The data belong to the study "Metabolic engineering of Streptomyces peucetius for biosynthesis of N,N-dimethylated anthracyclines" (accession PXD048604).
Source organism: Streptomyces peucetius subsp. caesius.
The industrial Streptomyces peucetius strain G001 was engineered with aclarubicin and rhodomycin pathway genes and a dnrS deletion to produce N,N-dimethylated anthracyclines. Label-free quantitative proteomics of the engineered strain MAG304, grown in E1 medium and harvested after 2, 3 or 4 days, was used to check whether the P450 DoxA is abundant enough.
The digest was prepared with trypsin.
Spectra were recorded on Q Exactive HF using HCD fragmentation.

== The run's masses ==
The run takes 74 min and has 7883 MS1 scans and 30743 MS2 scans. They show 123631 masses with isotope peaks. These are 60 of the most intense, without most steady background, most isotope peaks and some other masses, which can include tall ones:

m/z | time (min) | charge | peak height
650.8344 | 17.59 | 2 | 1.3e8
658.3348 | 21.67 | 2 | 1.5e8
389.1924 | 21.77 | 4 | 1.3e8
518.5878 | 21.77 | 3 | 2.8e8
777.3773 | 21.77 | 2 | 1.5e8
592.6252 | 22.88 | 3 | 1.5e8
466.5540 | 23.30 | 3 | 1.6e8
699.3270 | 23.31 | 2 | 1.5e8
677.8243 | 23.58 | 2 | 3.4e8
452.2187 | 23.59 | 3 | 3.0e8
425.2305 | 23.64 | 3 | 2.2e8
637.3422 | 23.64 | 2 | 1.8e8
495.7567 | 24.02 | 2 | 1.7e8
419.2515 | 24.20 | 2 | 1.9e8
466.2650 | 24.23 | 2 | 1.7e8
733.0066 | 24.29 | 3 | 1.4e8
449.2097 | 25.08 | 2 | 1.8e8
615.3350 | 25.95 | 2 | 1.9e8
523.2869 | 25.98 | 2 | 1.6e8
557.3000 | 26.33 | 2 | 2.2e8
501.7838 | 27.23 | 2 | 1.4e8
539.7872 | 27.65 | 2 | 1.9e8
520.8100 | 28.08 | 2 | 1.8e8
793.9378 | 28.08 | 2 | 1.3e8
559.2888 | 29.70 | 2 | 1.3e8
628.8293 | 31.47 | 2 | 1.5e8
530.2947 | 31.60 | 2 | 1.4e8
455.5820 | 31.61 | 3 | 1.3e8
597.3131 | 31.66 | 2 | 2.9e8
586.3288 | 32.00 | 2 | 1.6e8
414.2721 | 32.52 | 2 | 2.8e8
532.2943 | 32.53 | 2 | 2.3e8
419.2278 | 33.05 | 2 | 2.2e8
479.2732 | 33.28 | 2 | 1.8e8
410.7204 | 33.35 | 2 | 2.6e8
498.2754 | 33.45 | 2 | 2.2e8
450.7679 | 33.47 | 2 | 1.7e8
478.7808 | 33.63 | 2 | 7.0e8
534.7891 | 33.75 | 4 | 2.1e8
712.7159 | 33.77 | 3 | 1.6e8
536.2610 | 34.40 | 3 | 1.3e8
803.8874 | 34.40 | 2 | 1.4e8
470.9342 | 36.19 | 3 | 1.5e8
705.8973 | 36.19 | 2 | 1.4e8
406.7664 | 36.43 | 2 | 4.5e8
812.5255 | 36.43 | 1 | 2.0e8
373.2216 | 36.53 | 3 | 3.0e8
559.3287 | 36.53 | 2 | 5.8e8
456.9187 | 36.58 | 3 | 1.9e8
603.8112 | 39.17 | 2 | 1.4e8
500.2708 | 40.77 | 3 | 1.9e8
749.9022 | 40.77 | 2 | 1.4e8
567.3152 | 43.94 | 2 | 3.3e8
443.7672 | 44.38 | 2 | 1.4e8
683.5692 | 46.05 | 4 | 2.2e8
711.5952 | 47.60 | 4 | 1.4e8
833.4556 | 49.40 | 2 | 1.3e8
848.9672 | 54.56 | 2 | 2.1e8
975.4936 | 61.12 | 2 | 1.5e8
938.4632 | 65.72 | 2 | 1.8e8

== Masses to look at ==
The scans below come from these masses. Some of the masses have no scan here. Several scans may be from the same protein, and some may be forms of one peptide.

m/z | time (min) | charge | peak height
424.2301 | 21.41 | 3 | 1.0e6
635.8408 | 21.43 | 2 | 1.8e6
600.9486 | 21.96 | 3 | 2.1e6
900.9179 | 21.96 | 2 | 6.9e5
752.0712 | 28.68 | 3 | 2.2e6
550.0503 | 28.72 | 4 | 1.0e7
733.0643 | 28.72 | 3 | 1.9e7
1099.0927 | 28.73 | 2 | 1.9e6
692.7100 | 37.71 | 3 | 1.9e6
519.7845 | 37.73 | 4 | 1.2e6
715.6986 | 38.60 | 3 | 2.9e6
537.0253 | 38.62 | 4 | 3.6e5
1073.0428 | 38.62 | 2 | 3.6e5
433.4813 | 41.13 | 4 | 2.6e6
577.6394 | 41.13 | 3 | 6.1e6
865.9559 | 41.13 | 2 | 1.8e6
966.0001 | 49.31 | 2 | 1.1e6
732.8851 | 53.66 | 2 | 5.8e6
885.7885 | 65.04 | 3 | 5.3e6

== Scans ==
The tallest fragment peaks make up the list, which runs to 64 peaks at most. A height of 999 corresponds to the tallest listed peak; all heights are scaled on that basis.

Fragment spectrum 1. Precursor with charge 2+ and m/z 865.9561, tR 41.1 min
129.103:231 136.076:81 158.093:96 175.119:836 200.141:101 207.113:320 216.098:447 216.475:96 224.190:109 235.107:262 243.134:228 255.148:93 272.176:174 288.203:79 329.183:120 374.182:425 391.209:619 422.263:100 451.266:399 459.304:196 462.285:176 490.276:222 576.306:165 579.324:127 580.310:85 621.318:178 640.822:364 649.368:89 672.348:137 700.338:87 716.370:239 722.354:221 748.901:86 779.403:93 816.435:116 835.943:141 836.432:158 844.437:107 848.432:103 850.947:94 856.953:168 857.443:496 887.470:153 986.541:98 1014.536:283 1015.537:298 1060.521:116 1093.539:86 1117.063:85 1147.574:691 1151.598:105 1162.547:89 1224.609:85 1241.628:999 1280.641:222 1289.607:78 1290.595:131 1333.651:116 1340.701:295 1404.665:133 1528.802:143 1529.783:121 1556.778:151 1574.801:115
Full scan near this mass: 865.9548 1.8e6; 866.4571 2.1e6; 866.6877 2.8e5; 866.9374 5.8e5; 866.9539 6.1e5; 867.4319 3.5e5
Ions assigned: 175.119 (y1 +R); 288.203 (y2 +L); 451.266 (y3 +Y); 580.310 (y4 +E); 816.435 (y6 +VH); 887.470 (y7 +A); 1015.537 (y8 +Q); 1241.628 (y10 +PE); 621.318 (y10++); 1340.701 (y11 +V); 748.901 (y12++ +R); 235.107 (b2 +SF); 391.209 (b3 +R); 490.276 (b4 +V); 716.370 (b6 +PE); 844.437 (b7 +Q); 1014.536 (b9 +AV); 1151.598 (b10 +H); 576.306 (b10++); 1280.641 (b11 +E); 640.822 (b11++); 722.354 (b12++ +Y); 1556.778 (b13 +L); 158.093 (y1-NH3); 700.338 (y5-NH3); 1224.609 (y10-NH3); 374.182 (b3-NH3); 207.113 (a2); 462.285 (a4); 986.541 (a9); 856.953 (precursor-H2O++); 857.443 (precursor-NH3++); 136.076 (immonium Y)
Candidate peptides:
1) SFRVPEQAVHEYLR [near certain]
From: Helix-turn-helix domain-containing protein (OGH68_20745, A0ABY6IBR2)

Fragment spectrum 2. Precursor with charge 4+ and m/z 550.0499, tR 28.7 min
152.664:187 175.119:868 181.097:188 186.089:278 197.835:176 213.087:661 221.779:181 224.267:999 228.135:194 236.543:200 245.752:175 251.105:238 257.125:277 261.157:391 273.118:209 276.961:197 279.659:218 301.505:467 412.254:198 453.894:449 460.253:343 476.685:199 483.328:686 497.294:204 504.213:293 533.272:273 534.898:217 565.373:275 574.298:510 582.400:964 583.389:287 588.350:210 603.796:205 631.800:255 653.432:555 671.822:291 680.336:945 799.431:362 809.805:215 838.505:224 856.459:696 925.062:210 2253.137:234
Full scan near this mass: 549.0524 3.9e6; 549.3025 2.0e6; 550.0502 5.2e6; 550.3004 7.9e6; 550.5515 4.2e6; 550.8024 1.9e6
Ions assigned: 261.157 (y2 +NK); 460.253 (y4 +AQ); 588.350 (y5 +K); 799.431 (y7 +PN); 856.459 (y8 +G); 574.298 (y10++ +YQ); 631.800 (y11++ +D); 680.336 (y12++ +P); 453.894 (y12+++); 483.328 (b4); 582.400 (b5 +V); 653.432 (b6 +A); 838.505 (b8 +AN); 671.822 (y12-NH3++); 565.373 (b5-NH3); 186.089 (internal AN); 213.087 (internal PD); 228.135 (internal QV); 257.125 (internal AAN); 412.254 (internal IQVA); 504.213 (internal PDYQ)
Candidate peptides:
1) KLIQVAANPDYQGPNKAQNK [near certain]

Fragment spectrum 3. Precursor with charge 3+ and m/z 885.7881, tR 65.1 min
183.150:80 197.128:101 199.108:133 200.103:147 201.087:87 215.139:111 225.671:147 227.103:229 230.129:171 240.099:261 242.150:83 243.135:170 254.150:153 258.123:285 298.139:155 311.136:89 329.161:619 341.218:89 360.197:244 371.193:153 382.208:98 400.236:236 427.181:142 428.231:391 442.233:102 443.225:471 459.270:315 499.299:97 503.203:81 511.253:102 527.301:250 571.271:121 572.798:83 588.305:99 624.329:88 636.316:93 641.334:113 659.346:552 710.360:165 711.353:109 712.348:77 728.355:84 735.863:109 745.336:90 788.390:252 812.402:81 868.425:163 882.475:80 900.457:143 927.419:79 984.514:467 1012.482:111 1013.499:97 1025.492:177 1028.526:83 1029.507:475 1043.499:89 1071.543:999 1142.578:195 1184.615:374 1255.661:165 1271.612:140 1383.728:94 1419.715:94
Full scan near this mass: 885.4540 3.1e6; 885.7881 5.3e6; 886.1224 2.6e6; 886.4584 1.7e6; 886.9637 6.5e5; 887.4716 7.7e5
Ions assigned: 360.197 (y4); 459.270 (y5 +V); 588.305 (y6 +E); 659.346 (y7 +A); 788.390 (y8 +E); 443.225 (y9++ +P); 984.514 (y10 +V); 1071.543 (y11 +S); 1184.615 (y12 +L); 1255.661 (y13 +A); 1383.728 (y14 +Q); 258.123 (b2 +WA); 329.161 (b3 +A); 428.231 (b4 +V); 527.301 (b5 +V); 641.334 (b6 +N); 900.457 (b9 +STA); 1029.507 (b10 +E); 1142.578 (b11 +L); 1271.612 (b12 +E); 442.233 (y5-NH3); 868.425 (y9-NH3); 710.360 (b7-H2O); 711.353 (b7-NH3); 812.402 (b8-NH3); 1012.482 (b10-NH3); 230.129 (a2); 400.236 (a4); 499.299 (a5); 197.128 (internal VP); 199.108 (internal PE-CO); 200.103 (internal QA); 201.087 (internal AE); 215.139 (internal EL-CO); 227.103 (internal PE); 242.150 (internal AAV); 243.135 (internal EL); 298.139 (internal PEA); 341.218 (internal AAVV); 371.193 (internal LEQ); 427.181 (internal PEAE)
Candidate peptides:
1) WAAVVNSTAELEQALSVPEAEVGAGR with an M+1 precursor [near certain]

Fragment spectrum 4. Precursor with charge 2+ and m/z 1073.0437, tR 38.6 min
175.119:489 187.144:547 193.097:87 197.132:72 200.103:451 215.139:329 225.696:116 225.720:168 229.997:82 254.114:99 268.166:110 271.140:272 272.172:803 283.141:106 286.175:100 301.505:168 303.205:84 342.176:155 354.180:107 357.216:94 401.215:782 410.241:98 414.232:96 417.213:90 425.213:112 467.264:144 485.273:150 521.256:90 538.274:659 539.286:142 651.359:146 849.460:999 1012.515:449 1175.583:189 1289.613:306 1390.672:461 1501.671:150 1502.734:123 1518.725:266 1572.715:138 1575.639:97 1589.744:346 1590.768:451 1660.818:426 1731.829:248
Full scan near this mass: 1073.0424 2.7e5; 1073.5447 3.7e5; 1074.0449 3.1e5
Ions assigned: 175.119 (y1 +R); 401.215 (y3 +PE); 538.274 (y4 +H); 651.359 (y5 +I); 849.460 (y7 +PT); 1012.515 (y8 +Y); 1175.583 (y9 +Y); 1289.613 (y10 +N); 1390.672 (y11 +T); 1518.725 (y12 +Q); 1589.744 (y13 +A); 1660.818 (y14 +A); 1731.829 (y15 +A); 215.139 (b2 +TI); 286.175 (b3 +A); 414.232 (b4 +Q); 485.273 (b5 +A); 521.256 (y4-NH3); 1572.715 (y13-NH3); 197.132 (b2-H2O); 268.166 (b3-H2O); 467.264 (b5-H2O); 539.286 (b6-NH3); 1590.768 (b15-NH3); 187.144 (a2); 200.103 (internal AQ); 271.140 (internal AQA); 342.176 (internal AQAA)
Candidate peptides:
1) TIAQAAAQTNYYPTIHPER [near certain]

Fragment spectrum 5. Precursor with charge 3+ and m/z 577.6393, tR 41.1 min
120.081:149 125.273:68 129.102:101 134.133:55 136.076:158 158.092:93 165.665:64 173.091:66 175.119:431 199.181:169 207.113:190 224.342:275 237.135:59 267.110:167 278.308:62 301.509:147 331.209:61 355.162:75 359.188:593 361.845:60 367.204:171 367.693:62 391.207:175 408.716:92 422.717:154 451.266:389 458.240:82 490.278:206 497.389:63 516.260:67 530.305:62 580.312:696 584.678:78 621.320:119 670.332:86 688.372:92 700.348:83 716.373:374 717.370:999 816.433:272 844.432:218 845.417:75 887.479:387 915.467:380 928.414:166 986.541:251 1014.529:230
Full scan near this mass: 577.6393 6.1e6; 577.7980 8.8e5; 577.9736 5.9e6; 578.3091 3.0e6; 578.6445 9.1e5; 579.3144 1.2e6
Same neutral mass as scan 1, in a different charge state and at about the same time. Recurring here: scan 1's b7, b9, y1, y3, y4, y6, y7 and y10++.
Ions assigned: 175.119 (y1 +R); 451.266 (y3 +YL); 580.312 (y4 +E); 717.370 (y5 +H); 359.188 (y5++); 816.433 (y6 +V); 408.716 (y6++); 887.479 (y7 +A); 621.320 (y10++ +PEQ); 391.207 (b3 +SFR); 490.278 (b4 +V); 716.373 (b6 +PE); 844.432 (b7 +Q); 422.717 (b7++); 915.467 (b8 +A); 458.240 (b8++); 1014.529 (b9 +V); 158.092 (y1-NH3); 700.348 (y5-NH3); 207.113 (a2); 986.541 (a9); 237.135 (internal VH); 267.110 (internal HE); 355.162 (internal PEQ); 120.081 (immonium F); 136.076 (immonium Y)
Candidate peptides:
1) SFRVPEQAVHEYLR [near certain]
From: Helix-turn-helix domain-containing protein (OGH68_20745, A0ABY6IBR2)

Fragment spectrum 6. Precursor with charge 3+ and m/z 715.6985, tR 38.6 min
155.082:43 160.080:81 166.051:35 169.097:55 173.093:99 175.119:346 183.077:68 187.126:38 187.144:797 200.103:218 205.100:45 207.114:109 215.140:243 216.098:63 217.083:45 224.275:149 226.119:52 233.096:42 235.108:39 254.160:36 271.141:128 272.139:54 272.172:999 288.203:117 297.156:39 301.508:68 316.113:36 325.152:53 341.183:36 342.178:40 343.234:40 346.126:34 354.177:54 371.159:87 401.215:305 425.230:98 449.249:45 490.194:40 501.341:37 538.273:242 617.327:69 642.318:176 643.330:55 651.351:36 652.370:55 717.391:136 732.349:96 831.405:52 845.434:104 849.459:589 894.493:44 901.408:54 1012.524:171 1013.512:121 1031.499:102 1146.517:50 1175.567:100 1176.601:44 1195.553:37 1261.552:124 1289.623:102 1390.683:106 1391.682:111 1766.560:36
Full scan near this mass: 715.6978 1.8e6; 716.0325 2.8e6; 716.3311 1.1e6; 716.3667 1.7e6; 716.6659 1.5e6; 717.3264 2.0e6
The same neutral mass as scan 4, at another charge and at about the same time. Recurring here: that scan's y3, y4, y5, y7, y8, y9, y10 and y11.
Ions assigned: 175.119 (y1 +R); 401.215 (y3 +PE); 538.273 (y4 +H); 651.351 (y5 +I); 849.459 (y7 +PT); 425.230 (y7++); 1012.524 (y8 +Y); 1175.567 (y9 +Y); 1289.623 (y10 +N); 1390.683 (y11 +T); 215.140 (b2 +TI); 1013.512 (y18-H2O++); 187.144 (a2); 200.103 (internal AQ); 216.098 (internal TN); 271.141 (internal AQA); 342.178 (internal AQAA); 449.249 (internal PTIH); 1391.682 (y11 13C)
Candidate peptides:
1) TIAQAAAQTNYYPTIHPER [near certain]

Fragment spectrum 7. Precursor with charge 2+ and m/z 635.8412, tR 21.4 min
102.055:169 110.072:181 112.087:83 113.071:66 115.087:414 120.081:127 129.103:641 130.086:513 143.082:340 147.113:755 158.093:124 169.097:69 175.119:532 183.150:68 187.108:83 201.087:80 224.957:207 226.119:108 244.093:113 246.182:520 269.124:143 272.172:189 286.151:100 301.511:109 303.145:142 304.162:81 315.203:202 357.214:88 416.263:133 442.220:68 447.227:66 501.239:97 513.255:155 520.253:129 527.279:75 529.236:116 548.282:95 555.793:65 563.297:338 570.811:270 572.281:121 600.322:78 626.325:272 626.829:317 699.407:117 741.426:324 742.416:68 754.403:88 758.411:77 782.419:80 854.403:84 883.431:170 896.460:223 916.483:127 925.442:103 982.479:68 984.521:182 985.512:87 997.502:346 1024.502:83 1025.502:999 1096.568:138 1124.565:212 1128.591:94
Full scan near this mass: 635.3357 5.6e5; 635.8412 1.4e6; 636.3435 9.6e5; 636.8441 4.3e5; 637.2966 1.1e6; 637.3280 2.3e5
Ions assigned: 147.113 (y1 +K); 246.182 (y2 +V); 699.407 (y6); 1128.591 (y10); 600.322 (y11++ +A); 143.082 (b2 +AA); 572.281 (b6); 782.419 (b8 +PL); 896.460 (b9 +N); 1025.502 (b10 +E); 513.255 (b10++); 1124.565 (b11 +V); 129.103 (y1-H2O); 130.086 (y1-NH3); 357.214 (y3-H2O); 555.793 (y10-H2O++); 269.124 (b4-H2O); 115.087 (a2); 997.502 (a10); 626.829 (precursor-H2O++); 244.093 (internal NE); 286.151 (internal ER); 102.055 (immonium E); 112.087 (immonium R-NH3)
Candidate peptides:
1) AAGSERPLNEVK [near certain]
From: Helix-turn-helix domain-containing protein (OGH68_20745, A0ABY6IBR2)

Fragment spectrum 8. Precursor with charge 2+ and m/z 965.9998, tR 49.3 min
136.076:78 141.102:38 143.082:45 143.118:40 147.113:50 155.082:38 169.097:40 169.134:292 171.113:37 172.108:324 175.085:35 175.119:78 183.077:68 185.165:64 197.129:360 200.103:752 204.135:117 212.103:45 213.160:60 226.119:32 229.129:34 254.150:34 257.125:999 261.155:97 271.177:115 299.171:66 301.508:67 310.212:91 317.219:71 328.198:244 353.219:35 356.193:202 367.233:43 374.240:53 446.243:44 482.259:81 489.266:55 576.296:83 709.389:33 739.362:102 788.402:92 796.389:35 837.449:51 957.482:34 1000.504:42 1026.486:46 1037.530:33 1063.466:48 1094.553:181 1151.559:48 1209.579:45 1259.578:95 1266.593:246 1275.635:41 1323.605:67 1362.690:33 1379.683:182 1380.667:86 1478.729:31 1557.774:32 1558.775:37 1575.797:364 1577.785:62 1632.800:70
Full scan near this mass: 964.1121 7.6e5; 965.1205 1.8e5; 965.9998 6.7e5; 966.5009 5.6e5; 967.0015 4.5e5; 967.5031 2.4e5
Ions assigned: -
Candidate peptides: no confident match

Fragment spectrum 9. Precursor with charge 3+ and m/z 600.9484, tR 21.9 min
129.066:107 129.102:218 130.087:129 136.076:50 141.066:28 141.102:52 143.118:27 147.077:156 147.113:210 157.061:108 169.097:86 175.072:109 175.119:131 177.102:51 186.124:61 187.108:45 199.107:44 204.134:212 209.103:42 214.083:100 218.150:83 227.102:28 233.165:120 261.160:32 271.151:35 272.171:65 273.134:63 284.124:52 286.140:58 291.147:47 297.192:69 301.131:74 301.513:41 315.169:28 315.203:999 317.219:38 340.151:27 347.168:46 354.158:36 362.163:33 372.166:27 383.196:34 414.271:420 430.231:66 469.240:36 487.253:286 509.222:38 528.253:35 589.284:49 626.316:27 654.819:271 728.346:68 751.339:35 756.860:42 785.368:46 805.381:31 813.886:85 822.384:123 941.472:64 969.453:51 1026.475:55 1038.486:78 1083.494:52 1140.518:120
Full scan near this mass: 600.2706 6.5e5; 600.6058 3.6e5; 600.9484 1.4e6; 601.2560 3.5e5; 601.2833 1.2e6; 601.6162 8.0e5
Ions assigned: 147.113 (y1 +K); 204.134 (y2 +G); 430.231 (y4 +PE); 487.253 (y5 +G); 1038.486 (y11); 626.316 (y13++ +GR); 654.819 (y14++ +G); 728.346 (y15++ +F); 756.860 (y16++ +G); 785.368 (y17++ +G); 813.886 (y18++ +G); 175.072 (b2 +SS); 129.102 (y1-H2O); 130.087 (y1-NH3); 186.124 (y2-H2O); 187.108 (y2-NH3); 315.169 (y3-H2O); 469.240 (y5-H2O); 589.284 (y12-NH3++); 805.381 (y18-NH3++); 157.061 (b2-H2O); 214.083 (b3-H2O); 147.077 (a2); 271.151 (internal GGR); 284.124 (internal GPE)
Candidate peptides:
1) SSGGGFGGRPGPGQN(+0.98)GPEGK [near certain]

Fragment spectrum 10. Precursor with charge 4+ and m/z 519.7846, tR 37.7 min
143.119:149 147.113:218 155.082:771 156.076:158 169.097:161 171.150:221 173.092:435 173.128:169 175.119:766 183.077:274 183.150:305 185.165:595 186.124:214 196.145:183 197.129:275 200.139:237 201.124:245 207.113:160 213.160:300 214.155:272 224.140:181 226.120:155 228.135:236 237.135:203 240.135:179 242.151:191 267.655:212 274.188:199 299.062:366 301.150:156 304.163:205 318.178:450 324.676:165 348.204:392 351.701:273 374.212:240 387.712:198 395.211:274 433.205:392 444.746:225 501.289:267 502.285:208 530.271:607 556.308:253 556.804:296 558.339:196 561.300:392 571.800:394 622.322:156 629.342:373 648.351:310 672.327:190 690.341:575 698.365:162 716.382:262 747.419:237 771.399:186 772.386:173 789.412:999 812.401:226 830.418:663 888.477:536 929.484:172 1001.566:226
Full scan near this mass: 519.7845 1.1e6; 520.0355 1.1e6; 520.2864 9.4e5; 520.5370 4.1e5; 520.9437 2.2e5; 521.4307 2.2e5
Ions assigned: 147.113 (y1 +K); 318.178 (y3 +GN); 433.205 (y4 +D); 561.300 (y5 +K); 690.341 (y6 +E); 789.412 (y7 +V); 395.211 (y7++); 888.477 (y8 +V); 444.746 (y8++); 1001.566 (y9 +L); 501.289 (y9++); 301.150 (y3-NH3); 672.327 (y6-H2O); 771.399 (y7-H2O); 772.386 (y7-NH3); 556.308 (y10-H2O++); 556.804 (y10-NH3++); 183.077 (b2-H2O); 530.271 (b5-H2O); 629.342 (b6-H2O); 716.382 (b7-H2O); 830.418 (b8-H2O); 929.484 (b9-H2O); 173.092 (a2); 169.097 (internal AP); 185.165 (internal LV-CO); 200.139 (internal VQ-CO); 213.160 (internal LV); 214.155 (internal QL-CO); 228.135 (internal VQ); 237.135 (internal HV); 242.151 (internal QL); 348.204 (internal PIH); 648.351 (internal PIHVSN)
Candidate peptides:
1) EAPIHVSNVQLVVEKDGNK [very likely]

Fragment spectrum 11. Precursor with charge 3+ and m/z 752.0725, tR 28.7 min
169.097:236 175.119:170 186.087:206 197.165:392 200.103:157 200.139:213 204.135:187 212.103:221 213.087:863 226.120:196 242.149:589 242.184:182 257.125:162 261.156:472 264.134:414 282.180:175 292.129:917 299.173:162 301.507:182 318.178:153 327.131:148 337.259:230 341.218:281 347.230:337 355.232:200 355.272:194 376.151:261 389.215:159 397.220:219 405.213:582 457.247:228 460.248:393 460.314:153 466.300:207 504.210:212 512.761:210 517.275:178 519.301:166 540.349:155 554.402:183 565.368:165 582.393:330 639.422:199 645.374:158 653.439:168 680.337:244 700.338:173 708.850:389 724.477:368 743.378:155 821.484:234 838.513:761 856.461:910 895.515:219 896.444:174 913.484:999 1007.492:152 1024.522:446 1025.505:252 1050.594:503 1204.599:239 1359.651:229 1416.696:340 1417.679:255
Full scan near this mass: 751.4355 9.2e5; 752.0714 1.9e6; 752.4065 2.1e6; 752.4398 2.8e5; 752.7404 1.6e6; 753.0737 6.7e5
Relative to scan 2, this peptide measures about 57.03 Da heavier. Recurring here: that scan's b5, b6, b8, y2 and y4. Shifted by that mass, divided by the ion's charge: that scan's y5 to 645.374, y7 to 856.461, y8 to 913.484, y12++ to 708.850.
Ions assigned: 261.156 (y2 +NK); 389.215 (y3 +Q); 460.248 (y4 +A); 645.374 (y5 +K(+57.02)); 856.461 (y7 +PN); 913.484 (y8 +G); 457.247 (y8++); 1204.599 (y10 +YQ); 1416.696 (y12 +PD); 708.850 (y12++); 242.184 (b2 +KL); 355.272 (b3 +I); 582.393 (b5 +QV); 653.439 (b6 +A); 724.477 (b7 +A); 838.513 (b8 +N); 1050.594 (b10 +PD); 896.444 (y8-NH3); 1024.522 (y9-NH3); 512.761 (y9-NH3++); 700.338 (y12-NH3++); 337.259 (b3-H2O); 466.300 (b4-NH3); 565.368 (b5-NH3); 821.484 (b8-NH3); 554.402 (a5); 186.087 (internal AN); 200.103 (internal AQ); 212.103 (internal NP); 213.087 (internal PD); 242.149 (internal IQ); 257.125 (internal AAN); 264.134 (internal YQ-CO); 292.129 (internal YQ); 299.173 (internal QVA); 327.131 (internal NPD); 341.218 (internal IQV); 355.232 (internal LIQ); 376.151 (internal PDY); 397.220 (internal PNK(+57.02)); 504.210 (internal PDYQ)
Candidate peptides:
1) KLIQVAANPDYQGPNK(+57.02)AQNK [likely]

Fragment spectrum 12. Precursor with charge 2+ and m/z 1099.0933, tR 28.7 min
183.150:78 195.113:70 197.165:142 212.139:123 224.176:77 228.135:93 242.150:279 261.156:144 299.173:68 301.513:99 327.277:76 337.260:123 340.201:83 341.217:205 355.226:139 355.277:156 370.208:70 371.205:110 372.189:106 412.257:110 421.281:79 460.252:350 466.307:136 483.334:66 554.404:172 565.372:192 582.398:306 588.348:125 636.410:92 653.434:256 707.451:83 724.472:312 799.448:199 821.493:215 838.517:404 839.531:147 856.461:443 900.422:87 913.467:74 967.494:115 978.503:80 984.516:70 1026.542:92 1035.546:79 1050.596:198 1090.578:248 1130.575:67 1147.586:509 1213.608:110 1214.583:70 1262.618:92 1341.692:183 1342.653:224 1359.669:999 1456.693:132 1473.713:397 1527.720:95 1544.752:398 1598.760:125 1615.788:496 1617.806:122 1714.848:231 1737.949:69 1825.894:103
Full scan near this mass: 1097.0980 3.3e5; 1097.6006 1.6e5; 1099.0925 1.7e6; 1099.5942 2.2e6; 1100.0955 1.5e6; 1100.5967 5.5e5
The same neutral mass as scan 2, in a different charge state and at about the same time. Shared peaks include that scan's b5, b6, b8, y2, y4, y5, y7 and y8.
Ions assigned: 261.156 (y2 +NK); 460.252 (y4 +AQ); 588.348 (y5 +K); 799.448 (y7 +PN); 856.461 (y8 +G); 984.516 (y9 +Q); 1147.586 (y10 +Y); 1262.618 (y11 +D); 1359.669 (y12 +P); 1473.713 (y13 +N); 1544.752 (y14 +A); 1615.788 (y15 +A); 1714.848 (y16 +V); 978.503 (y18++ +IQ); 483.334 (b4); 582.398 (b5 +V); 653.434 (b6 +A); 724.472 (b7 +A); 838.517 (b8 +N); 1050.596 (b10 +PD); 1737.949 (b16); 371.205 (y3-H2O); 372.189 (y3-NH3); 967.494 (y9-NH3); 1342.653 (y12-NH3); 1456.693 (y13-NH3); 1527.720 (y14-NH3); 1598.760 (y15-NH3); 1825.894 (y17-NH3); 1026.542 (y19-NH3++); 224.176 (b2-H2O); 337.260 (b3-H2O); 466.307 (b4-NH3); 565.372 (b5-NH3); 636.410 (b6-NH3); 707.451 (b7-NH3); 821.493 (b8-NH3); 327.277 (a3); 554.404 (a5); 1090.578 (precursor-NH3++); 228.135 (internal QV); 242.150 (internal IQ); 299.173 (internal QVA); 340.201 (internal PNK); 341.217 (internal IQV); 370.208 (internal QVAA); 412.257 (internal IQVA)
Candidate peptides:
1) KLIQVAANPDYQGPNKAQNK [near certain]

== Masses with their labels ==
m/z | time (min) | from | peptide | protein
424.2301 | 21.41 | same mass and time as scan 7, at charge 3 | AAGSERPLNEVK | Helix-turn-helix domain-containing protein (A0ABY6IBR2)
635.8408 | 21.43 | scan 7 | AAGSERPLNEVK | Helix-turn-helix domain-containing protein (A0ABY6IBR2)
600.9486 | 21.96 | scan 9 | SSGGGFGGRPGPGQN(+0.98)GPEGK | -
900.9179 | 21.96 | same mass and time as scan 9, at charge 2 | SSGGGFGGRPGPGQN(+0.98)GPEGK | -
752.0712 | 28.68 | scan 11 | KLIQVAANPDYQGPNK(+57.02)AQNK (uncertain) | -
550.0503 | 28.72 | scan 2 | KLIQVAANPDYQGPNKAQNK | -
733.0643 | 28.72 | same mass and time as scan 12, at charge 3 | KLIQVAANPDYQGPNKAQNK | -
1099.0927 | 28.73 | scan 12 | KLIQVAANPDYQGPNKAQNK | -
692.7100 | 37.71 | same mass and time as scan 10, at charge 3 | EAPIHVSNVQLVVEKDGNK | -
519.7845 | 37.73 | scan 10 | EAPIHVSNVQLVVEKDGNK | -
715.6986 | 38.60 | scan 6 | TIAQAAAQTNYYPTIHPER | -
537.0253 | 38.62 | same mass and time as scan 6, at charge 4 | TIAQAAAQTNYYPTIHPER | -
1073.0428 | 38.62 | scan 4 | TIAQAAAQTNYYPTIHPER | -
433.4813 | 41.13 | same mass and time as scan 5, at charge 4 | SFRVPEQAVHEYLR | Helix-turn-helix domain-containing protein (A0ABY6IBR2)
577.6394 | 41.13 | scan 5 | SFRVPEQAVHEYLR | Helix-turn-helix domain-containing protein (A0ABY6IBR2)
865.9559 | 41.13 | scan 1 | SFRVPEQAVHEYLR | Helix-turn-helix domain-containing protein (A0ABY6IBR2)
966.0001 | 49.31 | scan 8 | no label | -
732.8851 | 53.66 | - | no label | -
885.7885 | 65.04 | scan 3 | WAAVVNSTAELEQALSVPEAEVGAGR with an M+1 precursor | -

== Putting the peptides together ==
- Scans 1, 5 and 7: 2 peptides of Helix-turn-helix domain-containing protein (OGH68_20745, A0ABY6IBR2). These scans cover residues 2-13 and 48-61 of its 70 residues.